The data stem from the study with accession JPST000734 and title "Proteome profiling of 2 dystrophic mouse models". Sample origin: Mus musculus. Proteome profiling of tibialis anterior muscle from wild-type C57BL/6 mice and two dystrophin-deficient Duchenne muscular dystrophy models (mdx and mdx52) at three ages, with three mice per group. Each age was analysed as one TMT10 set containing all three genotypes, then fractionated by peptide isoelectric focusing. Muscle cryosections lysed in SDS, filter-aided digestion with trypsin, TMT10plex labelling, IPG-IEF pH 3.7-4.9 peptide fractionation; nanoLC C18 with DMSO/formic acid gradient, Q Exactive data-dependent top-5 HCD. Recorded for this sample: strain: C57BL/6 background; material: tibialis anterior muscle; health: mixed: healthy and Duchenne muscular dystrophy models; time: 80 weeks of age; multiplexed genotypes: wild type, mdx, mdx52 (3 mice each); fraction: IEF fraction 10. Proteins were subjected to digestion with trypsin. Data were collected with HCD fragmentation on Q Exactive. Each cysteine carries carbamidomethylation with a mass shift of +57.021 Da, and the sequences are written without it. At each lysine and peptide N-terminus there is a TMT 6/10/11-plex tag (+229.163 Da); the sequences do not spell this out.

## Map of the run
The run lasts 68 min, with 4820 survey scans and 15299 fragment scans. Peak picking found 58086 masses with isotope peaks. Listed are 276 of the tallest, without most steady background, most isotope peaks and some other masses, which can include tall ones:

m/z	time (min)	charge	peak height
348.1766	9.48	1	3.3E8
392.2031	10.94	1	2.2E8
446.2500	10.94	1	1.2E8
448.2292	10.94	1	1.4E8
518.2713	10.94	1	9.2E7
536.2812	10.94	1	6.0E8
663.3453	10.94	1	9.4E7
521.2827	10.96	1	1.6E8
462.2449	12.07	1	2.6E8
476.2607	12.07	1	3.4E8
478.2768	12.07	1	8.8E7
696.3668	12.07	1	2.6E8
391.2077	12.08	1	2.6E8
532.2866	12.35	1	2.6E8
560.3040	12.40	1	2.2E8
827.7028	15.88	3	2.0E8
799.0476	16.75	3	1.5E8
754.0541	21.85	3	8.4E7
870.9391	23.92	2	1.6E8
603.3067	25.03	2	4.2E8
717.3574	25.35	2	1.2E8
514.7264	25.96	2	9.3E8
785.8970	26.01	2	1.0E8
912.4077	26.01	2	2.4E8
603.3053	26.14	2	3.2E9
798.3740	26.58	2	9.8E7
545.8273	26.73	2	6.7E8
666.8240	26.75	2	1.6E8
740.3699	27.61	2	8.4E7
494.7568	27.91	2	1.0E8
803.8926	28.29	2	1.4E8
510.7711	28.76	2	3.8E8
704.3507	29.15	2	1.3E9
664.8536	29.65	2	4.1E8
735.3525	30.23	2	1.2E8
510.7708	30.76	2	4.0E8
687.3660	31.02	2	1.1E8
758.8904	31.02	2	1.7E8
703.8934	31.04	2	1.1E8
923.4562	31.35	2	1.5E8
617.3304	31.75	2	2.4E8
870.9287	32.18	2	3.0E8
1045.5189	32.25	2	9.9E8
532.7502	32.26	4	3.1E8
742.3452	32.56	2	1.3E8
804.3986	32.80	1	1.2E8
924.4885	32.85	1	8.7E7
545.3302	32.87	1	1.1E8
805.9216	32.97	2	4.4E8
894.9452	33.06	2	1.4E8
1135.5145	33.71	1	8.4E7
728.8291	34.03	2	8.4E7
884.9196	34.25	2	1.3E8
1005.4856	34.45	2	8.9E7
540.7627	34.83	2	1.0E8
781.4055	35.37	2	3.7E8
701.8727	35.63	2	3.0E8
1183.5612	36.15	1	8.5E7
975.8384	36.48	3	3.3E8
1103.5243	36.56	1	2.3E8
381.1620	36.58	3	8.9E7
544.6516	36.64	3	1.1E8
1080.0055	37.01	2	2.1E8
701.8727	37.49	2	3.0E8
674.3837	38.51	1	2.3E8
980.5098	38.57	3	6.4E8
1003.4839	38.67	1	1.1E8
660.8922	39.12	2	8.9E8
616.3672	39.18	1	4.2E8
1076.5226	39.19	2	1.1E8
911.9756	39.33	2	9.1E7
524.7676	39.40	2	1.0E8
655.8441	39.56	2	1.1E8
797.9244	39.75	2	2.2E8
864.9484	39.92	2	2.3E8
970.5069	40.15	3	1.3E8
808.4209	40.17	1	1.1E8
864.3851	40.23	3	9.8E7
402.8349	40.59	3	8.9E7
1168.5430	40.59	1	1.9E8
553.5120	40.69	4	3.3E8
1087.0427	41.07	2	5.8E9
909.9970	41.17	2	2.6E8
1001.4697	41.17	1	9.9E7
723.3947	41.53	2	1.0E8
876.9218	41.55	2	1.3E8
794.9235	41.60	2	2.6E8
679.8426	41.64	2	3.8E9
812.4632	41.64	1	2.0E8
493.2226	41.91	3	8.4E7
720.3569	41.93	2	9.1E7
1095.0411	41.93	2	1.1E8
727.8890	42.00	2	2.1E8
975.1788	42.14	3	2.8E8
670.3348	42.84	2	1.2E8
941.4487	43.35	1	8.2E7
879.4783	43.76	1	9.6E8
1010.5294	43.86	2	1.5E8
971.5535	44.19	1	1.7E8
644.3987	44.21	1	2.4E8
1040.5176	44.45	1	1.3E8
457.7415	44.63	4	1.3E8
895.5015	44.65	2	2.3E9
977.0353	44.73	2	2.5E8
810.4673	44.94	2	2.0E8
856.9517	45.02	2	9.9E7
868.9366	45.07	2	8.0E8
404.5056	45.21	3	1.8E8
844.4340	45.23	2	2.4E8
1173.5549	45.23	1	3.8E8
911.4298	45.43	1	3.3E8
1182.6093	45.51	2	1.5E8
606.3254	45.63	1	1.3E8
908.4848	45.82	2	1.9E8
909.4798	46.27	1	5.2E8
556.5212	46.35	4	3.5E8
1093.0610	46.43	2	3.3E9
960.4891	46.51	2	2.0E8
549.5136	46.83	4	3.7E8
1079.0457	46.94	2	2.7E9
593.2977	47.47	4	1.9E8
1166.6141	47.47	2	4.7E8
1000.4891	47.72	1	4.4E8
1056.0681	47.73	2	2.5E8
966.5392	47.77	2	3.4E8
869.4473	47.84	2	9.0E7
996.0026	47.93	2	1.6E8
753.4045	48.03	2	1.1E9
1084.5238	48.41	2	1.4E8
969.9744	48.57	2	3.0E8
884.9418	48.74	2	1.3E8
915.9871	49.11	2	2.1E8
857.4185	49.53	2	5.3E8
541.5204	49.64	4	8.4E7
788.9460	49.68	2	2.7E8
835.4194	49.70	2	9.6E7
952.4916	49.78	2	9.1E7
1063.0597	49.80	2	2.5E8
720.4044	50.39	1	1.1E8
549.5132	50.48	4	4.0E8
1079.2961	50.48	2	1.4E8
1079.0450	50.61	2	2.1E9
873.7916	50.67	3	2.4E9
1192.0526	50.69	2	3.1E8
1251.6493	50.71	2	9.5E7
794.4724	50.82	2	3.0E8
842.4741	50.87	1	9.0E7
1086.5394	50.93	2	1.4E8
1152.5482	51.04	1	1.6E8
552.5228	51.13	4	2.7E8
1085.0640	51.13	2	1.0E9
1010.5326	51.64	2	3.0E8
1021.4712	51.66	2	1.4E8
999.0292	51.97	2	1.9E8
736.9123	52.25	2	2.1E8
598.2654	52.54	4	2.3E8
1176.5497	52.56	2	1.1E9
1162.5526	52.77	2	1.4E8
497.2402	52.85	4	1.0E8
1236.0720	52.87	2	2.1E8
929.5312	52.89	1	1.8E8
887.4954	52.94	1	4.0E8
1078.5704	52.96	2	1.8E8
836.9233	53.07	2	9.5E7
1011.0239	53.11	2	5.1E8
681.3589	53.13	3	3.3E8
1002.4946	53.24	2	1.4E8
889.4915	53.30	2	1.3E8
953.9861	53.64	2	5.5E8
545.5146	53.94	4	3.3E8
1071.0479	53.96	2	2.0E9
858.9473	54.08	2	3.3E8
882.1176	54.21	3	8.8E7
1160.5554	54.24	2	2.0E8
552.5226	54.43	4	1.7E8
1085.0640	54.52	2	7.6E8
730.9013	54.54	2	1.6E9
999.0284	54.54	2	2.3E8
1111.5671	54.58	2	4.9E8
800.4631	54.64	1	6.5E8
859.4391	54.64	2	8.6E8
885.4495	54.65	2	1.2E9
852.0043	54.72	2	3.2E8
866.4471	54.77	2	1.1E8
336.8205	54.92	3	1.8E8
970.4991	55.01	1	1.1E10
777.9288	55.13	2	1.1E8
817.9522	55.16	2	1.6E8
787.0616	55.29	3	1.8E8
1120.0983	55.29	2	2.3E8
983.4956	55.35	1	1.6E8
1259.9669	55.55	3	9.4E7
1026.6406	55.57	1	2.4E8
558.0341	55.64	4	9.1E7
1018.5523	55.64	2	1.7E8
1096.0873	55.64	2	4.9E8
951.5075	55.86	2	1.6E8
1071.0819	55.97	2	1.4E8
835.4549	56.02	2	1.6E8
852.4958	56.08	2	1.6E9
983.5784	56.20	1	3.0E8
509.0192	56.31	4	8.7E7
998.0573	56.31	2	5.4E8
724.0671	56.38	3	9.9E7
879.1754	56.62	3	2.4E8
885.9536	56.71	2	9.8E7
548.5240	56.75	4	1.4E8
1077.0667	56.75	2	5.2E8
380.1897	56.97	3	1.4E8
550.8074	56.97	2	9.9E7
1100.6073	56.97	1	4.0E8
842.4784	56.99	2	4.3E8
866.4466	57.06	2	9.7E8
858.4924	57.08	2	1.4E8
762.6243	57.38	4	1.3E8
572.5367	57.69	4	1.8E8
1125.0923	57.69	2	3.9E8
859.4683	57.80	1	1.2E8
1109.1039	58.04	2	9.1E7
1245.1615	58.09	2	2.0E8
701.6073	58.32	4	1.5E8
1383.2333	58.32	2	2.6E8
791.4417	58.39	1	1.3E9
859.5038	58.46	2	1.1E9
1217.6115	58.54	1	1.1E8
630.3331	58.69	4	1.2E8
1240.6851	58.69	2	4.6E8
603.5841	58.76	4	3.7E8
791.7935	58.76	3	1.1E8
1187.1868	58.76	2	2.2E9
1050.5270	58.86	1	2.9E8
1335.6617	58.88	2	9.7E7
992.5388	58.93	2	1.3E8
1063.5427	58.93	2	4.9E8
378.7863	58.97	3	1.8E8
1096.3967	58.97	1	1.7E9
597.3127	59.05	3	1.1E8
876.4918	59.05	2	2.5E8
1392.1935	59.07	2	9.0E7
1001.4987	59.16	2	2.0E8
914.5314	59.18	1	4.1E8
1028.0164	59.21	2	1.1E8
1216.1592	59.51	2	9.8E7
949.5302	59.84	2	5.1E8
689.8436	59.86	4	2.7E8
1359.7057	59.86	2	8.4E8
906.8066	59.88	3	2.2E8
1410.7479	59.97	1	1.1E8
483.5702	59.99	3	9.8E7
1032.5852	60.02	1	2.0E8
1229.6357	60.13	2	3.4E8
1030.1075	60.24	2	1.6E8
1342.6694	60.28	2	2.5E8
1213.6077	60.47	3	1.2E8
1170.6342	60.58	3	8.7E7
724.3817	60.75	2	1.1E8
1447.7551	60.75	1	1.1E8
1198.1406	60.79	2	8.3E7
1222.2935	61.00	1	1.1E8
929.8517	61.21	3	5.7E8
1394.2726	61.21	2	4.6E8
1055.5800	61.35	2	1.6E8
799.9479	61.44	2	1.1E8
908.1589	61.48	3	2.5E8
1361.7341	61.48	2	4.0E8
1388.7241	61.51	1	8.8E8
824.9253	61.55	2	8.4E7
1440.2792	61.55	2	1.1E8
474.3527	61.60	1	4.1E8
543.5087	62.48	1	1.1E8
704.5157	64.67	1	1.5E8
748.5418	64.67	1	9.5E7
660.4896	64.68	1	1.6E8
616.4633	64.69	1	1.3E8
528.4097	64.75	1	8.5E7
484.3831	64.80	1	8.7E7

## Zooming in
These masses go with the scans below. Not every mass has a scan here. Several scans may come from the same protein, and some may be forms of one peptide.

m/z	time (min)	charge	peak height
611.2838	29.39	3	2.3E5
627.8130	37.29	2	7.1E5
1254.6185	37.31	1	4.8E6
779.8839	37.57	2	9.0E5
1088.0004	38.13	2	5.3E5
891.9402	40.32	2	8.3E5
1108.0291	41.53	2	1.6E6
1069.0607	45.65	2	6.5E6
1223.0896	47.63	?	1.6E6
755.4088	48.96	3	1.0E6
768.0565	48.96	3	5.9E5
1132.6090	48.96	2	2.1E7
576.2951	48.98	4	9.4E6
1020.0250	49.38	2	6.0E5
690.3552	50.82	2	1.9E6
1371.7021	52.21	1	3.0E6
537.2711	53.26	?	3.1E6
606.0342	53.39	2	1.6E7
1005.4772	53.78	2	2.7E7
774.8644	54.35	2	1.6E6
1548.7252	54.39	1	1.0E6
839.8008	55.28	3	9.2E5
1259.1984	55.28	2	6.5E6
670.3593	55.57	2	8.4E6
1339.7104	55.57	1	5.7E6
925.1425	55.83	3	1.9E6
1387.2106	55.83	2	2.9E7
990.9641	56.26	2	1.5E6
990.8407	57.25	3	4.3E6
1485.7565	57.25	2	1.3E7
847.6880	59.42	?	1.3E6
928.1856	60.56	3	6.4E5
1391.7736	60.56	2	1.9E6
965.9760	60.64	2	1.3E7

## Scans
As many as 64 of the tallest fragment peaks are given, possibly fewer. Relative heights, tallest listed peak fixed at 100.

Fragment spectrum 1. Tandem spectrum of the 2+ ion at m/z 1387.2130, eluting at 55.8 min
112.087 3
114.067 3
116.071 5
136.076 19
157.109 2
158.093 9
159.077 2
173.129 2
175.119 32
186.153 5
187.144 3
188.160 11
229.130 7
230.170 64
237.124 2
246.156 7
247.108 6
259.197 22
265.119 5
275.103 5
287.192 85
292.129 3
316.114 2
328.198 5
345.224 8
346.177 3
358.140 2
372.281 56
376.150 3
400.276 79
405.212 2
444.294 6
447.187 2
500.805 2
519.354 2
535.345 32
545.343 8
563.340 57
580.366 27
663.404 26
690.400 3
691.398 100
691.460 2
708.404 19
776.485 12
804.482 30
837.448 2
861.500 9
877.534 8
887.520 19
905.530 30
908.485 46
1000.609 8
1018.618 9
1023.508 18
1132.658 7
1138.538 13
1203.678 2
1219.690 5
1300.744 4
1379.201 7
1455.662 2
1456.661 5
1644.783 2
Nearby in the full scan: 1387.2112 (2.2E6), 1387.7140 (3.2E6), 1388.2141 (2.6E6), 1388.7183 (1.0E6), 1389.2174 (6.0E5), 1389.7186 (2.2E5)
Fragment matches: [(175.12, "y1 +R"), (246.16, "y2 +A"), (345.22, "y3 +V"), (444.29, "y4 +V"), (545.34, "y5 +T"), (708.40, "y6 +Y"), (837.45, "y7 +E"), (908.49, "y8 +A"), (1023.51, "y9 +D"), (1138.54, "y10 +D"), (1455.66, "y13 +TTD"), (287.19, "b1 +G"), (400.28, "b2 +L"), (563.34, "b3 +Y"), (691.40, "b4 +Q"), (804.48, "b5 +L"), (905.53, "b6 +T"), (1018.62, "b7 +I"), (1132.66, "b8 +N"), (1219.69, "b9 +S"), (157.11, "y1-H2O"), (158.09, "y1-NH3"), (229.13, "y2-NH3"), (328.20, "y3-NH3"), (690.40, "y6-H2O"), (887.52, "b6-H2O"), (1000.61, "b7-H2O"), (1300.74, "b10-H2O"), (259.20, "a1"), (372.28, "a2"), (535.35, "a3"), (663.40, "a4"), (776.49, "a5"), (877.53, "a6"), (237.12, "internal YT-CO"), (247.11, "internal YT-H2O"), (265.12, "internal YT"), (292.13, "internal YQ"), (316.11, "internal DAE"), (405.21, "internal LYQ"), (112.09, "imm R-NH3"), (136.08, "imm Y"), (230.17, "whole tag")]
Suggested sequence: GLYQLTINSVTTDDDAEYTVVAR
Estimated confidence: 0.99

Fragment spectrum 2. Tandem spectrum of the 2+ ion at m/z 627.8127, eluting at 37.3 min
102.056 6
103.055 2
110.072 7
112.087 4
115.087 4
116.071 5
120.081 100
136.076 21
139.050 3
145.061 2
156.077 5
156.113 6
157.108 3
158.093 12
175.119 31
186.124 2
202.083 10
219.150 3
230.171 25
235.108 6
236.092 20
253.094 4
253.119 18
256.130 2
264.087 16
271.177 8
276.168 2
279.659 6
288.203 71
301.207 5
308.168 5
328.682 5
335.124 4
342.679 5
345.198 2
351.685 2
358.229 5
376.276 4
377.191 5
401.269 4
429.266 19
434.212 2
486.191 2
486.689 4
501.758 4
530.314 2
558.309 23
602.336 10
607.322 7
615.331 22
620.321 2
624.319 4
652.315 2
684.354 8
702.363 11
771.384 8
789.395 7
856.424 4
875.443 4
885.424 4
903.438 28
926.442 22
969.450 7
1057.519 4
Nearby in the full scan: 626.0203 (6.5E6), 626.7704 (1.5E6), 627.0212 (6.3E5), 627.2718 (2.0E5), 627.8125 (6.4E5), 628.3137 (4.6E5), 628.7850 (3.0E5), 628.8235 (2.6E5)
Fragment matches: [(253.12, "y2 +FS"), (301.21, "b1 +A"), (358.23, "b2 +G"), (429.27, "b3 +A"), (558.31, "b4 +E"), (615.33, "b5 +G"), (702.36, "b6 +S"), (789.40, "b7 +S"), (903.44, "b8 +N"), (235.11, "y2-H2O"), (684.35, "b6-H2O"), (771.38, "b7-H2O"), (885.42, "b8-H2O"), (401.27, "a3"), (530.31, "a4"), (875.44, "a8"), (145.06, "internal GS"), (202.08, "internal SN"), (102.06, "imm E"), (120.08, "imm F"), (230.17, "whole tag")]
Suggested sequence: AGAEGSSNVFS
Estimated confidence: 0.99

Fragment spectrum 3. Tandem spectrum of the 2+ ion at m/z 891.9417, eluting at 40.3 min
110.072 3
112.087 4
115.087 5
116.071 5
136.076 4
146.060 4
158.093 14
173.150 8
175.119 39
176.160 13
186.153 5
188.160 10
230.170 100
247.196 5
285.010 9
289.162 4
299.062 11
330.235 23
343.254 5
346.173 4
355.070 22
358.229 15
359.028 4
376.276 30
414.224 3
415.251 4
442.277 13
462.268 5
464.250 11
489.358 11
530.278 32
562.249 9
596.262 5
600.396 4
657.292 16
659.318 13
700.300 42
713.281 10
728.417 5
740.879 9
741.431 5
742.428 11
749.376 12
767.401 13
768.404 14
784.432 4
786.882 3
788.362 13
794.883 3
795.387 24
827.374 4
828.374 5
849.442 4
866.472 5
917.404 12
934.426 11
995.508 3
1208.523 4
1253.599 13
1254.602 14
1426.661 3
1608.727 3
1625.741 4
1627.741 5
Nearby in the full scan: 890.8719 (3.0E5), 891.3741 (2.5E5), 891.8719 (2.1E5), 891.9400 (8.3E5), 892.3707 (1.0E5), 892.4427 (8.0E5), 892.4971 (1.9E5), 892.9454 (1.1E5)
Fragment matches: [(175.12, "y1 +R"), (462.27, "y4 +VST"), (866.47, "y7 +W(+3.99)TI"), (995.51, "y8 +E"), (1253.60, "y10 +EE"), (358.23, "b1 +Q"), (415.25, "b2 +G"), (530.28, "b3 +D"), (659.32, "b4 +E"), (788.36, "b5 +E"), (917.40, "b6 +E"), (1208.52, "b8 +W(+3.99)T"), (158.09, "y1-NH3"), (346.17, "y3-NH3"), (849.44, "y7-NH3"), (330.24, "a1"), (112.09, "imm R-NH3"), (230.17, "whole tag"), (1254.60, "y10 13C")]
Suggested sequence: QGDEEEW(+3.99)TIVSTR
Estimated confidence: 0.90

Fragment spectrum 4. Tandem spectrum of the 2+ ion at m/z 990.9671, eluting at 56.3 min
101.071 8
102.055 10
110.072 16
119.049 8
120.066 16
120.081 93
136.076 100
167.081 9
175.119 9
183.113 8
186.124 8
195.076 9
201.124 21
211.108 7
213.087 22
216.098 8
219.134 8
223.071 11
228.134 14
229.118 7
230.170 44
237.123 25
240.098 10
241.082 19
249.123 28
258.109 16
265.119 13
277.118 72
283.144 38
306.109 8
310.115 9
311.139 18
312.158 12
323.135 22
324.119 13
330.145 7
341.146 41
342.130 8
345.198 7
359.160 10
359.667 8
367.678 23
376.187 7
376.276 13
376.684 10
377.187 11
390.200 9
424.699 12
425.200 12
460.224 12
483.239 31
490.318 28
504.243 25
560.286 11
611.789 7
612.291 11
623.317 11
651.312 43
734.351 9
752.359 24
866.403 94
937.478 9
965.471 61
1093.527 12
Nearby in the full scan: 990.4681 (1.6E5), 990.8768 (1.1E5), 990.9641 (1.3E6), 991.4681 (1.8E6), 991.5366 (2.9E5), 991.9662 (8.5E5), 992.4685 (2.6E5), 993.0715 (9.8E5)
Fragment matches: [(120.07, "y1 +T"), (219.13, "y2 +V"), (390.20, "b1 +C"), (504.24, "b2 +N"), (651.31, "b3 +F"), (752.36, "b4 +T"), (866.40, "b5 +N"), (965.47, "b6 +V"), (1093.53, "b7 +Q"), (102.06, "y1-H2O"), (201.12, "y2-H2O"), (734.35, "b4-H2O"), (623.32, "a3"), (937.48, "a6"), (211.11, "internal EV-H2O"), (216.10, "internal TN"), (228.13, "internal VQ"), (229.12, "internal EV"), (237.12, "internal TY-CO"), (240.10, "internal QE-H2O"), (249.12, "internal FT"), (258.11, "internal QE"), (265.12, "internal TY"), (277.12, "internal FE"), (283.14, "internal YF-CO"), (311.14, "internal YF"), (376.19, "internal FEV"), (101.07, "imm Q"), (120.08, "imm F"), (136.08, "imm Y"), (230.17, "whole tag")]
Suggested sequence: CNFTNVQETYFEVT
Estimated confidence: 0.99

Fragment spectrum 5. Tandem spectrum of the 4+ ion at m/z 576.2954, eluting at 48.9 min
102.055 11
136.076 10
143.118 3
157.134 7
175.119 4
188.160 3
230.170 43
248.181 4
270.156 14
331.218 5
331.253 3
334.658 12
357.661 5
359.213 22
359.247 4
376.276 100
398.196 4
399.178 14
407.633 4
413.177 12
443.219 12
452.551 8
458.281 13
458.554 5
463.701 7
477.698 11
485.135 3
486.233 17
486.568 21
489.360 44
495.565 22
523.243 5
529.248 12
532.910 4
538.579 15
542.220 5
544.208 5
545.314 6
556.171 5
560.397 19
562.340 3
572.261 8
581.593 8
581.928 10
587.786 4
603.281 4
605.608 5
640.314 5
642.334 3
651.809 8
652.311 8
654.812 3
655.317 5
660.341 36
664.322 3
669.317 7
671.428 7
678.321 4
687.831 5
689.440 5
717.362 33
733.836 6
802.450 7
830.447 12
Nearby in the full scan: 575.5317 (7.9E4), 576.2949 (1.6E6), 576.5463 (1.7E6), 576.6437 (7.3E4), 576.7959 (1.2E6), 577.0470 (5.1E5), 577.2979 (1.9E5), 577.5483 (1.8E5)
Fragment matches: [(376.28, "y1 +K"), (489.36, "y2 +L"), (560.40, "y3 +A"), (689.44, "y4 +E"), (603.28, "y8(2+)"), (651.81, "y9(2+) +P"), (359.21, "b1 +E"), (458.28, "b2 +V"), (545.31, "b3 +S"), (660.34, "b4 +D"), (717.36, "b5 +G"), (830.45, "b6 +I"), (359.25, "y1-NH3"), (671.43, "y4-H2O"), (678.32, "y10-H2O(2+)"), (642.33, "b4-H2O"), (331.22, "a1"), (802.45, "a6"), (485.14, "internal PGYE(+37.95)"), (102.06, "imm E"), (136.08, "imm Y"), (230.17, "whole tag"), (652.31, "y9(2+) 13C")]
Suggested sequence: EVSDGIVAPGYEEEALK with a calcium ion in place of two protons (+37.947 Da) (unlocalised)
Estimated confidence: 0.90

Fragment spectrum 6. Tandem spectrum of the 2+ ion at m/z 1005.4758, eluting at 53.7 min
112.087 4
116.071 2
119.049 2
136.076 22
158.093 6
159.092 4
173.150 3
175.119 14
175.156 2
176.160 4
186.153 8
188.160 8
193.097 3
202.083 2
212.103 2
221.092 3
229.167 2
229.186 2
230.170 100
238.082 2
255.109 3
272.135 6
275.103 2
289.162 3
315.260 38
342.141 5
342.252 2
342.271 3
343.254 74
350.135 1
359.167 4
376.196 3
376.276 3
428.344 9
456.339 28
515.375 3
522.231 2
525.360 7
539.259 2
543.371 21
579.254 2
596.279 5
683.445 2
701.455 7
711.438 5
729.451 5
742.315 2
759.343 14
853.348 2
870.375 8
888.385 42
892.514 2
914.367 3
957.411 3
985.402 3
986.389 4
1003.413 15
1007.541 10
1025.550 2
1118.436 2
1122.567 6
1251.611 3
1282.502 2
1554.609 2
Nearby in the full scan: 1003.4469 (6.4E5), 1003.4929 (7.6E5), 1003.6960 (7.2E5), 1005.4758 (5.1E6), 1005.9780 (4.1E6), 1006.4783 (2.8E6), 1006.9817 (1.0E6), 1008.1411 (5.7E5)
Fragment matches: [(175.12, "y1 +R"), (289.16, "y2 +N"), (376.20, "y3 +S"), (539.26, "y4 +Y"), (596.28, "y5 +G"), (759.34, "y6 +Y"), (888.39, "y7 +E"), (1003.41, "y8 +N(+0.98)"), (1118.44, "y9 +D"), (1554.61, "y12 +SWY"), (343.25, "b1 +L"), (456.34, "b2 +I"), (543.37, "b3 +S"), (729.45, "b4 +W"), (892.51, "b5 +Y"), (1007.54, "b6 +D"), (1122.57, "b7 +N(+0.98)"), (1251.61, "b8 +E"), (158.09, "y1-NH3"), (272.14, "y2-NH3"), (359.17, "y3-NH3"), (522.23, "y4-NH3"), (579.25, "y5-NH3"), (742.32, "y6-NH3"), (870.38, "y7-H2O"), (985.40, "y8-H2O"), (986.39, "y8-NH3"), (525.36, "b3-H2O"), (711.44, "b4-H2O"), (315.26, "a1"), (428.34, "a2"), (515.38, "a3"), (701.46, "a4"), (193.10, "internal YG-CO"), (202.08, "internal SN"), (221.09, "internal YG"), (350.14, "internal EYG"), (112.09, "imm R-NH3"), (136.08, "imm Y"), (159.09, "imm W"), (230.17, "whole tag")]
Suggested sequence: LISWYDN(+0.98)EYGYSNR
Estimated confidence: 0.99

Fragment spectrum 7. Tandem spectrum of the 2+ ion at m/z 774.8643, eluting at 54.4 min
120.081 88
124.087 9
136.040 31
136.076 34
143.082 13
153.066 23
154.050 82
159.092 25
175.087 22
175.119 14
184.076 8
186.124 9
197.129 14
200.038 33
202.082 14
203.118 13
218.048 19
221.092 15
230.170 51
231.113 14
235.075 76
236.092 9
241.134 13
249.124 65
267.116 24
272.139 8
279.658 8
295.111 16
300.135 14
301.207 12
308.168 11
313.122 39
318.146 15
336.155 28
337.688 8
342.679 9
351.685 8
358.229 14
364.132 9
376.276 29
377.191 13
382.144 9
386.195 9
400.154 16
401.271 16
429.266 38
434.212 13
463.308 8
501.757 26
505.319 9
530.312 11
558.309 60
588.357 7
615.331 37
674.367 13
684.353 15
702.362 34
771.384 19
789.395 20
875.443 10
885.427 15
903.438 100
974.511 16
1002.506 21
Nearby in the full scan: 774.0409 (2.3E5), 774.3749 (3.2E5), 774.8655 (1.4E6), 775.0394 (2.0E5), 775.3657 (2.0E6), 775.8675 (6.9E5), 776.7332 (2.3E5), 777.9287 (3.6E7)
Against scan 2, this peptide measures about 294.10 Da heavier. The peaks in common include that scan's b1, b2, b3, b4, b5, b6, b7 and b8.
Fragment matches: [(313.12, "y2 +M(+15.99)F"), (400.15, "y3 +S"), (301.21, "b1 +A"), (358.23, "b2 +G"), (429.27, "b3 +A"), (558.31, "b4 +E"), (615.33, "b5 +G"), (702.36, "b6 +S"), (789.40, "b7 +S"), (903.44, "b8 +N"), (1002.51, "b9 +V"), (249.12, "y2-CH4SO"), (295.11, "y2-H2O"), (336.16, "y3-CH4SO"), (382.14, "y3-H2O"), (684.35, "b6-H2O"), (771.38, "b7-H2O"), (885.43, "b8-H2O"), (401.27, "a3"), (530.31, "a4"), (674.37, "a6"), (875.44, "a8"), (974.51, "a9"), (120.08, "imm F"), (230.17, "whole tag")]
Suggested sequence: AGAEGSSNVFSM(+15.99)F
Estimated confidence: 0.99

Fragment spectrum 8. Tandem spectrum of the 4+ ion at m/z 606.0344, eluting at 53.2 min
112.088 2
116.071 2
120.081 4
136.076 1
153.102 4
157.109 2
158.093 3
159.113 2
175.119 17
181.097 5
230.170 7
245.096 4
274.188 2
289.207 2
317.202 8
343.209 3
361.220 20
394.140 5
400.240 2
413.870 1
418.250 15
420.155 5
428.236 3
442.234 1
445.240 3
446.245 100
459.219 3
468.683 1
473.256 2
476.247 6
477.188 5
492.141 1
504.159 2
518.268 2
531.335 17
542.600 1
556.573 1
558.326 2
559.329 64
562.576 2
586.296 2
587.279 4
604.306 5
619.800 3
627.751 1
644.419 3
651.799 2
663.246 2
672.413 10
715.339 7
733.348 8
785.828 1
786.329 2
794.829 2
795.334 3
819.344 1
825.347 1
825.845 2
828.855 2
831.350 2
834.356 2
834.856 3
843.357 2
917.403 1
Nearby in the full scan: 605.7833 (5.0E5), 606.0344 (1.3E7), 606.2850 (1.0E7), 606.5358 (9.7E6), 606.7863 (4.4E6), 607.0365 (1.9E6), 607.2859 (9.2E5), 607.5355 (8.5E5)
Fragment matches: [(175.12, "y1 +R"), (274.19, "y2 +V"), (361.22, "y3 +S"), (476.25, "y4 +D"), (604.31, "y5 +Q"), (733.35, "y6 +E"), (317.20, "b1 +S"), (446.25, "b2 +E"), (559.33, "b3 +I"), (672.41, "b4 +I"), (157.11, "y1-H2O"), (158.09, "y1-NH3"), (343.21, "y3-H2O"), (459.22, "y4-NH3"), (586.30, "y5-H2O"), (587.28, "y5-NH3"), (715.34, "y6-H2O"), (627.75, "y11-NH3(2+)"), (428.24, "b2-H2O"), (289.21, "a1"), (418.25, "a2"), (531.34, "a3"), (644.42, "a4"), (245.10, "internal PM(+15.99)"), (112.09, "imm R-NH3"), (120.08, "imm F"), (230.17, "whole tag")]
Suggested sequence: SEIIPM(+15.99)FSNLASDEQDSVR with a calcium ion in place of two protons (+37.947 Da); the site is not settled
Estimated confidence: 0.80
Other contenders: SEIIP(+15.99)MFSNLASDEQDSVR plus a calcium ion in place of two protons (+37.947 Da), site not determined (0.10)

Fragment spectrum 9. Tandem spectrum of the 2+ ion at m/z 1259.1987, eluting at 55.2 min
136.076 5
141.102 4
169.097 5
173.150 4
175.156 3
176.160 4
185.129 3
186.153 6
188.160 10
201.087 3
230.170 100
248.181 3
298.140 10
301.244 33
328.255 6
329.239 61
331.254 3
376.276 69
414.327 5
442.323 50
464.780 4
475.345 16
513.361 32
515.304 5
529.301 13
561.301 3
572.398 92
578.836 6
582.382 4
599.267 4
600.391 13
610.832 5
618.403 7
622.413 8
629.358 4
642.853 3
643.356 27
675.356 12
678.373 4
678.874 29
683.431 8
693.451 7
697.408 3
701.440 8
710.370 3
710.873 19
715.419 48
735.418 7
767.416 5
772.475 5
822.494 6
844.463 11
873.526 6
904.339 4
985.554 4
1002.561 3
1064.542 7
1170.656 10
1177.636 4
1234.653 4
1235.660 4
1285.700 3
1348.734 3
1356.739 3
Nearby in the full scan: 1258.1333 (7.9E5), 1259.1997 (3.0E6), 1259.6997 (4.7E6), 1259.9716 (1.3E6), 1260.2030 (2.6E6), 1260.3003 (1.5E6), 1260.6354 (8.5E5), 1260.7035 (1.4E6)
Fragment matches: [(376.28, "y1 +K"), (475.35, "y2 +V"), (572.40, "y3 +P"), (701.44, "y4 +E"), (772.48, "y5 +A"), (873.53, "y6 +T"), (1002.56, "y7 +E"), (1170.66, "y9 +PA"), (329.24, "b1 +V"), (442.32, "b2 +L"), (513.36, "b3 +A"), (600.39, "b4 +S"), (715.42, "b5 +N(+0.98)"), (844.46, "b6 +E"), (1064.54, "b8 +YG"), (1177.64, "b9 +I"), (1234.65, "b10 +G"), (683.43, "y4-H2O"), (582.38, "b4-H2O"), (697.41, "b5-H2O"), (301.24, "a1"), (414.33, "a2"), (141.10, "internal PA-CO"), (169.10, "internal PA"), (185.13, "internal LA"), (201.09, "internal AE"), (298.14, "internal PAE"), (599.27, "internal PAETAE"), (136.08, "imm Y"), (230.17, "whole tag"), (1235.66, "b10 13C")]
Suggested sequence: VLASN(+0.98)EYGIGLPAETAEPVK
Estimated confidence: 0.99

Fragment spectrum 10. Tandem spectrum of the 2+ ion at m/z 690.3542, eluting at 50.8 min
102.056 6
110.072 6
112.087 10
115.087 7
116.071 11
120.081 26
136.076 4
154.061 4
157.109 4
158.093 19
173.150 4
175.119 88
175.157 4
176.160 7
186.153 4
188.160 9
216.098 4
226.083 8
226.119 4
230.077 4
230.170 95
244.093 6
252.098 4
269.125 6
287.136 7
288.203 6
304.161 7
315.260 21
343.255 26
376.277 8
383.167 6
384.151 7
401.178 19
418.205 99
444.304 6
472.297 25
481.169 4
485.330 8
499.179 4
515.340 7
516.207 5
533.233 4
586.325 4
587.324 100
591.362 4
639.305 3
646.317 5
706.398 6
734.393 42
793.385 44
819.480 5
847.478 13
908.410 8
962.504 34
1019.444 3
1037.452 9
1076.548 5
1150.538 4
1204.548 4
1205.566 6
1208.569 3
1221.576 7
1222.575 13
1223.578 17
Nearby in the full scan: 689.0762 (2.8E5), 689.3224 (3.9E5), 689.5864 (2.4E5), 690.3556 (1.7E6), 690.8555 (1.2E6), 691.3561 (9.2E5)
Fragment matches: [(175.12, "y1 +R"), (304.16, "y2 +E"), (418.21, "y3 +N"), (533.23, "y4 +D"), (646.32, "y5 +L"), (793.39, "y6 +F"), (908.41, "y7 +D"), (1037.45, "y8 +E"), (343.26, "b1 +L"), (472.30, "b2 +E"), (587.32, "b3 +D"), (734.39, "b4 +F"), (847.48, "b5 +L"), (962.50, "b6 +D"), (1076.55, "b7 +N"), (157.11, "y1-H2O"), (158.09, "y1-NH3"), (287.14, "y2-NH3"), (401.18, "y3-NH3"), (516.21, "y4-NH3"), (1019.44, "y8-H2O"), (315.26, "a1"), (444.30, "a2"), (706.40, "a4"), (819.48, "a5"), (216.10, "internal NE-CO"), (226.08, "internal NE-H2O"), (230.08, "internal DN"), (244.09, "internal NE"), (102.06, "imm E"), (112.09, "imm R-NH3"), (120.08, "imm F"), (230.17, "whole tag")]
Suggested sequence: LEDFLDNER
Estimated confidence: 0.99

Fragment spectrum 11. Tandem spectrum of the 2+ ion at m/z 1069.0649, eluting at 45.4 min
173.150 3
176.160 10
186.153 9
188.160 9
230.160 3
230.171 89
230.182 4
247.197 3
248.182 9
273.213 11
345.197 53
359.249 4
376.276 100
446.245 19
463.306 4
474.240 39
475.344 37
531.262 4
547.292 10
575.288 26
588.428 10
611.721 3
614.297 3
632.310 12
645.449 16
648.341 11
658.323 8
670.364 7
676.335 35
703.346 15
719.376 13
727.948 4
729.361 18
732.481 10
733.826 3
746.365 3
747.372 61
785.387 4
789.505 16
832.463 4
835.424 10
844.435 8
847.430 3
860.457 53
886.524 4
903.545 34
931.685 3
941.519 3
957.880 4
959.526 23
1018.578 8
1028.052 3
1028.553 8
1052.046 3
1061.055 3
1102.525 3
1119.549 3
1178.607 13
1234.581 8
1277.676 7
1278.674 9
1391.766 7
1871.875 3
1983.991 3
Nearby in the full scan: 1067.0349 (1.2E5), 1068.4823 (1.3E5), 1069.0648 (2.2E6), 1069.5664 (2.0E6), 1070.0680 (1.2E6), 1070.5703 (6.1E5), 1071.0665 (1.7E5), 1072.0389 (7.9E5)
Fragment matches: [(376.28, "y1 +K"), (475.34, "y2 +V"), (588.43, "y3 +L"), (645.45, "y4 +G"), (732.48, "y5 +S"), (789.51, "y6 +G"), (903.55, "y7 +N"), (1018.58, "y8 +D"), (1178.61, "y9 +C"), (1277.68, "y10 +V"), (345.20, "b1 +D"), (474.24, "b2 +E"), (575.29, "b3 +T"), (676.34, "b4 +T"), (747.37, "b5 +A"), (860.46, "b6 +L"), (959.53, "b7 +V"), (1119.55, "b8 +C"), (1234.58, "b9 +D"), (359.25, "y1-NH3"), (886.52, "y7-NH3"), (658.32, "b4-H2O"), (729.36, "b5-H2O"), (941.52, "b7-H2O"), (446.25, "a2"), (547.29, "a3"), (648.34, "a4"), (719.38, "a5"), (832.46, "a6"), (230.17, "whole tag"), (1278.67, "y10 13C")]
Suggested sequence: DETTALVCDNGSGLVK
Estimated confidence: 0.99

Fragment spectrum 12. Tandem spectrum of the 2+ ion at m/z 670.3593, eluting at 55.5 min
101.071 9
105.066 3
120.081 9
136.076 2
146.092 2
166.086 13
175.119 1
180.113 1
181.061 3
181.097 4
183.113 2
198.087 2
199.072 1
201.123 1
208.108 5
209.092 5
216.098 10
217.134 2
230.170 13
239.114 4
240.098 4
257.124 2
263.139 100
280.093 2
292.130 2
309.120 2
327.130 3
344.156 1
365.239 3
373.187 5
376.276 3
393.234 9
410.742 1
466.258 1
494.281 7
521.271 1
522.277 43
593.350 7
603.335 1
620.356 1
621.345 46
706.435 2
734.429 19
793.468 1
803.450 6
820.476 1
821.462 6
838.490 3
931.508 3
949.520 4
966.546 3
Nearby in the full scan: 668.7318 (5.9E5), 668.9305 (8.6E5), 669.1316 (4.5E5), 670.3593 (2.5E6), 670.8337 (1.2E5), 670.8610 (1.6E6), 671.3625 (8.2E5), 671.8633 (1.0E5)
Fragment matches: [(166.09, "y1 +F"), (263.14, "y2 +P"), (393.23, "b1 +Y"), (522.28, "b2 +E"), (621.35, "b3 +V"), (734.43, "b4 +L"), (821.46, "b5 +S"), (949.52, "b6 +Q"), (373.19, "y3-H2O"), (603.34, "b3-H2O"), (803.45, "b5-H2O"), (931.51, "b6-H2O"), (365.24, "a1"), (494.28, "a2"), (593.35, "a3"), (706.44, "a4"), (793.47, "a5"), (183.11, "internal LS-H2O"), (198.09, "internal SQ-H2O"), (201.12, "internal LS"), (216.10, "internal SQ"), (257.12, "internal QQ"), (344.16, "internal SQQ"), (101.07, "imm Q"), (120.08, "imm F"), (136.08, "imm Y"), (230.17, "whole tag")]
Suggested sequence: YEVLSQQPF
Estimated confidence: 0.99

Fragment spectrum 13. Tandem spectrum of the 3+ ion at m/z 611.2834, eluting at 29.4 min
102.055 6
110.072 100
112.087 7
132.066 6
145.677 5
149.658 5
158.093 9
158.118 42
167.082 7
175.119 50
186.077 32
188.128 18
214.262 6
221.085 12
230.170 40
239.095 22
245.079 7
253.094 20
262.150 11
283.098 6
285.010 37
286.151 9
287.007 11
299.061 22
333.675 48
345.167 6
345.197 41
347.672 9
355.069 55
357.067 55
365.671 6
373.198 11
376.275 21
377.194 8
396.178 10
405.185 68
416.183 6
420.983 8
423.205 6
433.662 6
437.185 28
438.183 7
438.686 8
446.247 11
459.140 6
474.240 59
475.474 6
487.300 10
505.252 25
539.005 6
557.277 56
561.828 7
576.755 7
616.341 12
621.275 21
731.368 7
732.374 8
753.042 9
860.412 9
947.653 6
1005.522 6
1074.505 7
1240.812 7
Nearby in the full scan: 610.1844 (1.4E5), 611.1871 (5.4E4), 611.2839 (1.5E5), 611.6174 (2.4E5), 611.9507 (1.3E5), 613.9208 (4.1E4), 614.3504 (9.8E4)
Fragment matches: [(175.12, "y1 +R"), (487.30, "y4 +LAQ"), (616.34, "y5 +E"), (731.37, "y6 +D"), (860.41, "y7 +E"), (1074.51, "y9 +DV"), (345.20, "b1 +D"), (474.24, "b2 +E"), (621.28, "b3 +M(+15.99)"), (437.19, "b5(2+) +HD"), (158.09, "y1-NH3"), (286.15, "y2-NH3"), (557.28, "b3-CH4SO"), (446.25, "a2"), (102.06, "imm E"), (110.07, "imm H"), (112.09, "imm R-NH3"), (230.17, "whole tag")]
Suggested sequence: DEM(+15.99)HDVEDELAQR
Estimated confidence: 0.99

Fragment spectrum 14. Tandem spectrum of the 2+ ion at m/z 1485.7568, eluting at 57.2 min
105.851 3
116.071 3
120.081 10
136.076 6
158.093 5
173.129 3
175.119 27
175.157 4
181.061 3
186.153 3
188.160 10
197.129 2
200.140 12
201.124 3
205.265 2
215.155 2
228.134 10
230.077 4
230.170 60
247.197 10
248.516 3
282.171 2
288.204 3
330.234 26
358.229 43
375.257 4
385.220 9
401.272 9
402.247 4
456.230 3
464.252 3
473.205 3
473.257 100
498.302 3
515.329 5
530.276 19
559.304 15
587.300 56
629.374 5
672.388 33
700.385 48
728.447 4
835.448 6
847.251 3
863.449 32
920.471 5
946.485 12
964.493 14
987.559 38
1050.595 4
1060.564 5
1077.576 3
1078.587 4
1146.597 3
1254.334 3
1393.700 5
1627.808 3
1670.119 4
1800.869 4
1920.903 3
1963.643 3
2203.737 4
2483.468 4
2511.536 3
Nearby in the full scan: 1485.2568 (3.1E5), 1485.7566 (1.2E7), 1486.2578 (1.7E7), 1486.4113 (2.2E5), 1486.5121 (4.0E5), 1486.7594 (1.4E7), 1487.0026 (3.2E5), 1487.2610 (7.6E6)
Fragment matches: [(175.12, "y1 +R"), (288.20, "y2 +I"), (402.25, "y3 +N"), (515.33, "y4 +I"), (629.37, "y5 +N"), (728.45, "y6 +V"), (987.56, "y9 +SAT"), (1393.70, "y13"), (358.23, "b1 +Q"), (473.26, "b2 +D"), (530.28, "b3 +G"), (587.30, "b4 +G"), (700.39, "b5 +L"), (863.45, "b6 +Y"), (964.49, "b7 +T"), (1077.58, "b8 +L"), (158.09, "y1-NH3"), (385.22, "y3-NH3"), (498.30, "y4-NH3"), (456.23, "b2-NH3"), (946.49, "b7-H2O"), (1060.56, "b8-NH3"), (1146.60, "b9-H2O"), (330.23, "a1"), (559.30, "a4"), (672.39, "a5"), (835.45, "a6"), (173.13, "internal LS-CO"), (200.14, "internal NI-CO"), (201.12, "internal LS"), (228.13, "internal NI"), (230.08, "internal DGG"), (120.08, "imm F"), (136.08, "imm Y"), (230.17, "whole tag"), (1078.59, "b8 13C")]
Suggested sequence: QDGGLYTLSLGNEFGSDSATVNINIR
Estimated confidence: 0.99

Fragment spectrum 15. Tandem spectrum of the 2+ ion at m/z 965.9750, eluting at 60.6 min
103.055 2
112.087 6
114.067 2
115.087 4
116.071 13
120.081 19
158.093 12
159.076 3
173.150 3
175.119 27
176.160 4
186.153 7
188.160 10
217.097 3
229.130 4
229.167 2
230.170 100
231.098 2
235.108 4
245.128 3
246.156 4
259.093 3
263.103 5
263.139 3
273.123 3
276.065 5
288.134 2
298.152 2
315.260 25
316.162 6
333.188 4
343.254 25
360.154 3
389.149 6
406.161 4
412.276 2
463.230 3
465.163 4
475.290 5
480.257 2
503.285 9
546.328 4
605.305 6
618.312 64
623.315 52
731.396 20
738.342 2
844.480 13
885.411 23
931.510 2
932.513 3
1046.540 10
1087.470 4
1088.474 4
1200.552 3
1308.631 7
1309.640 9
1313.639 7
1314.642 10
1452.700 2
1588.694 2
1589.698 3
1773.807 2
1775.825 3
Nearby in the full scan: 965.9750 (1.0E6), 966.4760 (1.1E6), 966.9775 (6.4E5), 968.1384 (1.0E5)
Fragment matches: [(175.12, "y1 +R"), (246.16, "y2 +A"), (333.19, "y3 +S"), (480.26, "y4 +F"), (623.32, "y5 +E(+14.02)"), (738.34, "y6 +D"), (885.41, "y7 +F"), (1087.47, "y9 +SD"), (1200.55, "y10 +L"), (1313.64, "y11 +L"), (1588.69, "y13 +CD"), (343.25, "b1 +I"), (503.29, "b2 +C"), (618.31, "b3 +D"), (731.40, "b4 +L"), (844.48, "b5 +L"), (931.51, "b6 +S"), (1046.54, "b7 +D"), (1308.63, "b9 +FD"), (158.09, "y1-NH3"), (229.13, "y2-NH3"), (316.16, "y3-NH3"), (463.23, "y4-NH3"), (605.31, "y5-H2O"), (315.26, "a1"), (475.29, "a2"), (159.08, "internal SA"), (217.10, "internal FS-H2O"), (231.10, "internal DE(+14.02)-CO"), (235.11, "internal FS"), (259.09, "internal DE(+14.02)"), (263.10, "internal DF"), (276.07, "internal CD"), (389.15, "internal CDL"), (406.16, "internal FDE(+14.02)"), (465.16, "internal SDFD"), (112.09, "imm R-NH3"), (120.08, "imm F"), (230.17, "whole tag"), (932.51, "b6 13C"), (1088.47, "y9 13C"), (1309.64, "b9 13C"), (1314.64, "y11 13C"), (1589.70, "y13 13C")]
Suggested sequence: ICDLLSDFDE(+14.02)FSAR
Estimated confidence: 0.90

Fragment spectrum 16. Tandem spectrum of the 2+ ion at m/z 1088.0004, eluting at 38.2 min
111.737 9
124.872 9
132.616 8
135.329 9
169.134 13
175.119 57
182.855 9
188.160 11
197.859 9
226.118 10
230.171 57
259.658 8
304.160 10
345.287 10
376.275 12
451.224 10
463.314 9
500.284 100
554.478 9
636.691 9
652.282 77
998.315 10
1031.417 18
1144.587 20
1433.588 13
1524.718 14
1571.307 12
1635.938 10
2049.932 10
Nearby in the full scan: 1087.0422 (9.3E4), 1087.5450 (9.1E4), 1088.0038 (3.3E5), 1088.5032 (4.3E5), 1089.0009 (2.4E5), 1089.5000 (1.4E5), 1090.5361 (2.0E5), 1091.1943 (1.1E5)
Fragment matches: [(175.12, "y1 +R"), (304.16, "y2 +E"), (500.28, "y4 +PV"), (1144.59, "y10"), (652.28, "b4"), (1031.42, "b7 +YSE"), (1433.59, "b11"), (230.17, "whole tag")]
Suggested sequence: GM(+31.99)SDYSETTAEIEPVER
Estimated confidence: 0.40

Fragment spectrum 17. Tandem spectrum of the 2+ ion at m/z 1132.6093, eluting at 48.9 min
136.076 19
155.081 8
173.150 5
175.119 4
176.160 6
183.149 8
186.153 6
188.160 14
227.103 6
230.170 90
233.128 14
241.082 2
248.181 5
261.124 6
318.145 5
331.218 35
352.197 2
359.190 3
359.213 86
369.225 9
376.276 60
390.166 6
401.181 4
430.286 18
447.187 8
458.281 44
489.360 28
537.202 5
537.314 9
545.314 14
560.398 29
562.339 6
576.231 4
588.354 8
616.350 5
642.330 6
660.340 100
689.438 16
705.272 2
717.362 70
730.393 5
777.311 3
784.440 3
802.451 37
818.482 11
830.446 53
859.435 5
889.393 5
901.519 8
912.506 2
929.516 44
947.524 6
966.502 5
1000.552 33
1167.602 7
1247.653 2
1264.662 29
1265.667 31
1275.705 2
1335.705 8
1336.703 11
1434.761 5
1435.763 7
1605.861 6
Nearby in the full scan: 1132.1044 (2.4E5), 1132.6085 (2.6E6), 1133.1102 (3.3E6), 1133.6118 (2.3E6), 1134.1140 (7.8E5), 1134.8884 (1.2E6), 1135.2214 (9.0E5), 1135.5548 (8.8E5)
Relative to scan 5, the neutral mass is about 37.95 Da lighter. The peaks in common include scan 5's b3, b4, b5, b6, y1, y2, y3 and y4.
Fragment matches: [(376.28, "y1 +K"), (489.36, "y2 +L"), (560.40, "y3 +A"), (689.44, "y4 +E"), (818.48, "y5 +E"), (947.52, "y6 +E"), (1167.60, "y8 +GY"), (1264.66, "y9 +P"), (1335.71, "y10 +A"), (1434.76, "y11 +V"), (359.21, "b1 +E"), (458.28, "b2 +V"), (545.31, "b3 +S"), (660.34, "b4 +D"), (717.36, "b5 +G"), (830.45, "b6 +I"), (929.52, "b7 +V"), (1000.55, "b8 +A"), (642.33, "b4-H2O"), (331.22, "a1"), (430.29, "a2"), (802.45, "a6"), (901.52, "a7"), (155.08, "internal PG"), (318.15, "internal PGY"), (447.19, "internal PGYE"), (576.23, "internal PGYEE"), (705.27, "internal PGYEEE"), (136.08, "imm Y"), (230.17, "whole tag"), (1265.67, "y9 13C"), (1336.70, "y10 13C"), (1435.76, "y11 13C")]
Suggested sequence: EVSDGIVAPGYEEEALK
Estimated confidence: 0.99

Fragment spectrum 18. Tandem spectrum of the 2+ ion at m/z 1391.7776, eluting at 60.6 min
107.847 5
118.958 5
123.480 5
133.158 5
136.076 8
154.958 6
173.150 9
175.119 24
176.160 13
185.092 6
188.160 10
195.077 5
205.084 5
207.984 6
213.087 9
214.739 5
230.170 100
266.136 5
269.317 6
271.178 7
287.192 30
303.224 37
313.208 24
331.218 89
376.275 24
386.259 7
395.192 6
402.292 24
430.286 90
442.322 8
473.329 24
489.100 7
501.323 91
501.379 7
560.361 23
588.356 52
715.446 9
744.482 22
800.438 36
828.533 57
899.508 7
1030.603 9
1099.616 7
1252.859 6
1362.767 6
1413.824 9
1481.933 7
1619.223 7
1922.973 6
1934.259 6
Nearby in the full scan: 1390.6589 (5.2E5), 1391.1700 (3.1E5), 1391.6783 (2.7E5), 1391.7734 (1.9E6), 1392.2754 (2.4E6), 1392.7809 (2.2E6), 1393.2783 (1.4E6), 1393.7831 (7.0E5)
Fragment matches: [(175.12, "y1 +R"), (715.45, "y7"), (828.53, "y8 +I"), (331.22, "b1 +T"), (430.29, "b2 +V"), (501.32, "b3 +A"), (588.36, "b4 +S"), (800.44, "b6 +PD"), (899.51, "b7 +V"), (1099.62, "b9 +TV"), (271.18, "y2-NH3"), (303.22, "a1"), (402.29, "a2"), (473.33, "a3"), (560.36, "a4"), (185.09, "internal SP"), (213.09, "internal PD"), (230.17, "whole tag")]
Suggested sequence: TVASPDVTVEAAVEQIDIGGVTLLR
Estimated confidence: 0.90

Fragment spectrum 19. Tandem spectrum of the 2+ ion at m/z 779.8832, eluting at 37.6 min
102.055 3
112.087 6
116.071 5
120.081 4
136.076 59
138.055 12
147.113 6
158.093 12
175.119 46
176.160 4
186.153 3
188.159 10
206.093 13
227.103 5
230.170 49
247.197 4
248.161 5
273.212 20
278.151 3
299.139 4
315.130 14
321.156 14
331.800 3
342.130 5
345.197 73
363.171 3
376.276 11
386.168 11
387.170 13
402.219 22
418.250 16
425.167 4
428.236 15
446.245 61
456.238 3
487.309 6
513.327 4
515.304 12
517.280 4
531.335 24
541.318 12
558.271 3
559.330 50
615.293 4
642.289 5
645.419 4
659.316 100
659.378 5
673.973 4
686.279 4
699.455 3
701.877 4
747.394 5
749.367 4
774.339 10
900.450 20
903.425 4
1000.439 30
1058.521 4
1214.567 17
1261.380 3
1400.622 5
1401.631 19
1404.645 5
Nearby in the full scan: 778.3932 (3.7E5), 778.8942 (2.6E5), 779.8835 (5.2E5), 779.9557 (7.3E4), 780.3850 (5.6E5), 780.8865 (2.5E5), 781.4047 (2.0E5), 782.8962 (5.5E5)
Fragment matches: [(175.12, "y1 +R"), (558.27, "y4 +GYY"), (659.32, "y5 +T"), (774.34, "y6 +D"), (1000.44, "y8 +PE"), (1214.57, "y10 +TL"), (345.20, "b1 +D"), (446.25, "b2 +T"), (559.33, "b3 +L"), (900.45, "b6 +PED"), (1058.52, "b8 +TG"), (158.09, "y1-NH3"), (321.16, "y2-NH3"), (642.29, "y5-NH3"), (428.24, "b2-H2O"), (541.32, "b3-H2O"), (418.25, "a2"), (531.34, "a3"), (227.10, "internal PE"), (342.13, "internal PED"), (102.06, "imm E"), (112.09, "imm R-NH3"), (136.08, "imm Y"), (230.17, "whole tag")]
Suggested sequence: DTLPEDTGYYR
Estimated confidence: 0.99

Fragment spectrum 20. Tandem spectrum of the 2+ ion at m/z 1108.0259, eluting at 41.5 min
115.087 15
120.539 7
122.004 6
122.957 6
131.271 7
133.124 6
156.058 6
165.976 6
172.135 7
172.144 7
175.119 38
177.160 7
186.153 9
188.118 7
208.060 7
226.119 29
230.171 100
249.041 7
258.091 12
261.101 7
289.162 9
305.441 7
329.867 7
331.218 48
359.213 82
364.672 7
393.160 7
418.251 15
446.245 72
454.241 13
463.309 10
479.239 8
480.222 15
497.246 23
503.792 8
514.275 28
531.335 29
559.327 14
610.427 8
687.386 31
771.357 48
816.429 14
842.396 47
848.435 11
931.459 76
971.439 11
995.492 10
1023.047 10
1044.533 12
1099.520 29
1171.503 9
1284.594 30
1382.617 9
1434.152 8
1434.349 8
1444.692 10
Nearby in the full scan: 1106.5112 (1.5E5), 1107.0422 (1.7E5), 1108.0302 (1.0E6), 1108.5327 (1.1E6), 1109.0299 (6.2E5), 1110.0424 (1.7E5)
Fragment matches: [(175.12, "y1 +R"), (289.16, "y3 +GG"), (514.28, "y5 +PQ"), (771.36, "y7 +PC"), (842.40, "y8 +A"), (971.44, "y9 +E"), (1171.50, "y11 +AE"), (1284.59, "y12 +L"), (359.21, "b1 +E"), (446.25, "b2 +S"), (559.33, "b3 +I"), (687.39, "b4 +Q"), (816.43, "b5 +E"), (931.46, "b6 +D"), (1044.53, "b7 +L"), (1444.69, "b11"), (497.25, "y5-NH3"), (1382.62, "y13-NH3"), (331.22, "a1"), (418.25, "a2"), (531.34, "a3"), (1099.52, "parent-NH3(2+)"), (226.12, "internal PQ"), (258.09, "internal PC"), (230.17, "whole tag")]
Suggested sequence: ESIQEDLAEEAPCPQGGR
Estimated confidence: 0.99

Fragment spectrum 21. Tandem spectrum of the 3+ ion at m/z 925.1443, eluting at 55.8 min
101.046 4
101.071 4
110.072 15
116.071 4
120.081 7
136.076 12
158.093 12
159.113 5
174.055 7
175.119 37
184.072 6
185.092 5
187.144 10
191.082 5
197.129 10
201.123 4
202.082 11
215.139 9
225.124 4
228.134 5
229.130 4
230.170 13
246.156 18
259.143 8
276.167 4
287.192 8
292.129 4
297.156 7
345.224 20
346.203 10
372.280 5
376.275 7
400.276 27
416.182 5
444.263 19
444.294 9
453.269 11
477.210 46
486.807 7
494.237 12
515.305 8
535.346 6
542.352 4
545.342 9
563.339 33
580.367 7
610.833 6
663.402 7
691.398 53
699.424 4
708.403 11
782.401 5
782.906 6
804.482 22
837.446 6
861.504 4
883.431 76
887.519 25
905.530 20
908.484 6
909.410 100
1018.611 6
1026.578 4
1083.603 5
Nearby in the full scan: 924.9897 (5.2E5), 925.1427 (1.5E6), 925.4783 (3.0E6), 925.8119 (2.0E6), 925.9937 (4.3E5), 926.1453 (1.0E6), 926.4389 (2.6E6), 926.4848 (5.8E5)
Same neutral mass as scan 1, in a different charge state and at about the same time. Shared peaks include scan 1's y1, y2, y3, y4, y5, y6, y7 and y8.
Fragment matches: [(175.12, "y1 +R"), (246.16, "y2 +A"), (345.22, "y3 +V"), (444.29, "y4 +V"), (545.34, "y5 +T"), (708.40, "y6 +Y"), (837.45, "y7 +E"), (908.48, "y8 +A"), (287.19, "b1 +G"), (400.28, "b2 +L"), (563.34, "b3 +Y"), (691.40, "b4 +Q"), (804.48, "b5 +L"), (905.53, "b6 +T"), (1018.61, "b7 +I"), (158.09, "y1-NH3"), (229.13, "y2-NH3"), (887.52, "b6-H2O"), (372.28, "a2"), (535.35, "a3"), (663.40, "a4"), (184.07, "internal NS-H2O"), (187.14, "internal LT-CO"), (197.13, "internal LT-H2O"), (201.12, "internal VT"), (202.08, "internal NS"), (215.14, "internal LT"), (228.13, "internal IN"), (292.13, "internal YQ"), (101.07, "imm Q"), (136.08, "imm Y"), (230.17, "whole tag")]
Suggested sequence: GLYQLTINSVTTDDDAEYTVVAR
Estimated confidence: 0.99

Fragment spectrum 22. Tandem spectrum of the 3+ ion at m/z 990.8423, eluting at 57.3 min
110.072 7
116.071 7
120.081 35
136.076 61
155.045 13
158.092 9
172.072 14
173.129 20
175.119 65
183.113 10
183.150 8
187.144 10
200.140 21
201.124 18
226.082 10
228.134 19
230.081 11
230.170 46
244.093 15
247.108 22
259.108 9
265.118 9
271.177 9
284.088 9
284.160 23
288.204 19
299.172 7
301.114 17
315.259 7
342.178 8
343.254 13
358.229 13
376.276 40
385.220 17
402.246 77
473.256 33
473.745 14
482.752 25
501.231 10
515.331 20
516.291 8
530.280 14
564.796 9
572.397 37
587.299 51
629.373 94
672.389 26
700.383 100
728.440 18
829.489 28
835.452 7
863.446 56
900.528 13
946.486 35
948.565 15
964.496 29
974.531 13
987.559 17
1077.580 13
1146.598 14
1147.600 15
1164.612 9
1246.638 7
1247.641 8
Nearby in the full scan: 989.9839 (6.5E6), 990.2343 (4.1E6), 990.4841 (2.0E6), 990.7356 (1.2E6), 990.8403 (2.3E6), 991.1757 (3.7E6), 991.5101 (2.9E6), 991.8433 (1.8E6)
The same neutral mass as scan 14, in a different charge state and at about the same time. Recurring here: scan 14's b8, y1, y2, y3, y4, y5, y6 and y9.
Fragment matches: [(175.12, "y1 +R"), (288.20, "y2 +I"), (402.25, "y3 +N"), (515.33, "y4 +I"), (629.37, "y5 +N"), (728.44, "y6 +V"), (829.49, "y7 +T"), (900.53, "y8 +A"), (987.56, "y9 +S"), (1246.64, "y12 +GSD"), (358.23, "b1 +Q"), (473.26, "b2 +D"), (530.28, "b3 +G"), (587.30, "b4 +G"), (700.38, "b5 +L"), (863.45, "b6 +Y"), (964.50, "b7 +T"), (1077.58, "b8 +L"), (1164.61, "b9 +S"), (158.09, "y1-NH3"), (271.18, "y2-NH3"), (385.22, "y3-NH3"), (946.49, "b7-H2O"), (1146.60, "b9-H2O"), (672.39, "a5"), (835.45, "a6"), (172.07, "internal GN"), (173.13, "internal LS-CO"), (183.11, "internal LS-H2O"), (200.14, "internal NI-CO"), (201.12, "internal LS"), (226.08, "internal NE-H2O"), (228.13, "internal NI"), (244.09, "internal NE"), (247.11, "internal YT-H2O"), (265.12, "internal YT"), (301.11, "internal GNE"), (342.18, "internal NIN"), (120.08, "imm F"), (136.08, "imm Y"), (230.17, "whole tag"), (1147.60, "b9-H2O 13C"), (1247.64, "y12 13C")]
Suggested sequence: QDGGLYTLSLGNEFGSDSATVNINIR
Estimated confidence: 0.99

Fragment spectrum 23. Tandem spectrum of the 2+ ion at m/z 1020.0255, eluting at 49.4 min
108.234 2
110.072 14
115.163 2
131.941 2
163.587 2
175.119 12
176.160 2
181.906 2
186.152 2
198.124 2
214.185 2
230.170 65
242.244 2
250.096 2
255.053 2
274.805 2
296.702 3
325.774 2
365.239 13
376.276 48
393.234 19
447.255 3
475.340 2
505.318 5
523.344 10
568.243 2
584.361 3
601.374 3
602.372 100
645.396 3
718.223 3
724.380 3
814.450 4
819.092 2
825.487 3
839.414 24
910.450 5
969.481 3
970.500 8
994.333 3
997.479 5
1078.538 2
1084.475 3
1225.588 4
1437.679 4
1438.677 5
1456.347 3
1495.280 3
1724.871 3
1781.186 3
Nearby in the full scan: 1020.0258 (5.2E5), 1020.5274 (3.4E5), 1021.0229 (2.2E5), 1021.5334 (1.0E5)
Fragment matches: [(376.28, "y1 +K"), (505.32, "y2 +E"), (602.37, "y3 +P"), (814.45, "y5 +PD"), (393.23, "b1 +Y"), (724.38, "b3 +LW(+31.99)"), (839.41, "b4 +D"), (910.45, "b5 +A"), (997.48, "b6 +S"), (1225.59, "b8 +VE"), (1437.68, "b10 +PD"), (584.36, "y3-H2O"), (1078.54, "b7-H2O"), (365.24, "a1"), (969.48, "a6"), (230.17, "whole tag"), (1438.68, "b10 13C")]
Suggested sequence: YLW(+31.99)DASVEPDPEK
Estimated confidence: 0.90

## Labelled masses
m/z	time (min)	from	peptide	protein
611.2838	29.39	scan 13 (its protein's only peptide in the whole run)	DEM(+15.99)HDVEDELAQR	Add3 (rests on one peptide)
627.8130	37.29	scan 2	AGAEGSSNVFS	Myl11
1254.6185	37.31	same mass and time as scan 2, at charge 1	AGAEGSSNVFS	Myl11
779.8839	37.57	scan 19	DTLPEDTGYYR	Ttn
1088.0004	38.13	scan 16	GM(+31.99)SDYSETTAEIEPVER (only a guess)	Ttn, if the peptide is right
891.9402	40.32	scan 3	QGDEEEW(+3.99)TIVSTR	Ttn
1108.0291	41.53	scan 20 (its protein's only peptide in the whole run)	ESIQEDLAEEAPCPQGGR	Inppl1 (rests on one peptide)
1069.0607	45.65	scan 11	DETTALVCDNGSGLVK	Acta1
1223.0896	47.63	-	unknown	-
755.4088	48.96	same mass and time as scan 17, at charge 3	EVSDGIVAPGYEEEALK	Atic
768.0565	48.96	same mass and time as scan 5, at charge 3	EVSDGIVAPGYEEEALK and a calcium ion in place of two protons (+37.947 Da), position not fixed by the fragments	Atic
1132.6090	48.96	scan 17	EVSDGIVAPGYEEEALK	Atic
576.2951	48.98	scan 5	EVSDGIVAPGYEEEALK, carrying a calcium ion in place of two protons (+37.947 Da) at an undetermined site	Atic
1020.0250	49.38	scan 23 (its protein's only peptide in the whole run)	YLW(+31.99)DASVEPDPEK	Ndufb7 (rests on one peptide)
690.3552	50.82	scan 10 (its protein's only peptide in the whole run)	LEDFLDNER	Pkn1 (rests on one peptide)
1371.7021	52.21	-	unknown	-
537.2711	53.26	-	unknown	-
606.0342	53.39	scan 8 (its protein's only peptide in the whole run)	SEIIPM(+15.99)FSNLASDEQDSVR plus a calcium ion in place of two protons (+37.947 Da), site not determined (site uncertain)	Ppp2r1a (rests on one peptide)
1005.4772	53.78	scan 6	LISWYDN(+0.98)EYGYSNR	Gapdh
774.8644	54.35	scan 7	AGAEGSSNVFSM(+15.99)F	Myl11
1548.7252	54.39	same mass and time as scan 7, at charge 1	AGAEGSSNVFSM(+15.99)F	Myl11
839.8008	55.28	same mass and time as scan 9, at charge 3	VLASN(+0.98)EYGIGLPAETAEPVK	Ttn
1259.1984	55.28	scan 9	VLASN(+0.98)EYGIGLPAETAEPVK	Ttn
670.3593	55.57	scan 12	YEVLSQQPF	Ttn
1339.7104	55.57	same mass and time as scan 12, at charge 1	YEVLSQQPF	Ttn
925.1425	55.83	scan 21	GLYQLTINSVTTDDDAEYTVVAR	Ttn
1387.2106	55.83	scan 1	GLYQLTINSVTTDDDAEYTVVAR	Ttn
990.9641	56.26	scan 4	CNFTNVQETYFEVT	Ttn
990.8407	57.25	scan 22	QDGGLYTLSLGNEFGSDSATVNINIR	Ttn
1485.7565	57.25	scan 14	QDGGLYTLSLGNEFGSDSATVNINIR	Ttn
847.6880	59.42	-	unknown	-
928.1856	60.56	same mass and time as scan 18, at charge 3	TVASPDVTVEAAVEQIDIGGVTLLR	Atic
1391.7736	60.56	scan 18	TVASPDVTVEAAVEQIDIGGVTLLR	Atic
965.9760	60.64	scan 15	ICDLLSDFDE(+14.02)FSAR	Adss1

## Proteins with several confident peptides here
- Scans 1, 3, 4, 9, 12, 14, 19, 21 and 22: 7 peptides of Titin (Ttn, A2ASS6). These scans cover residues 27061-27080, 27523-27536, 28996-29008, 33534-33556, 33645-33655, 34149-34157 and 35186-35211 of its 35213 residues. Scan 16 may belong here too.
- Scans 2 and 7: 2 peptides of Myosin regulatory light chain 11 (Myl11, P97457). These scans cover residues 10-22 of its 169 residues.
- Scans 5, 17 and 18: 2 peptides of Bifunctional purine biosynthesis protein ATIC (Atic, Q9CWJ9). These scans cover residues 109-133 and 336-352 of its 592 residues.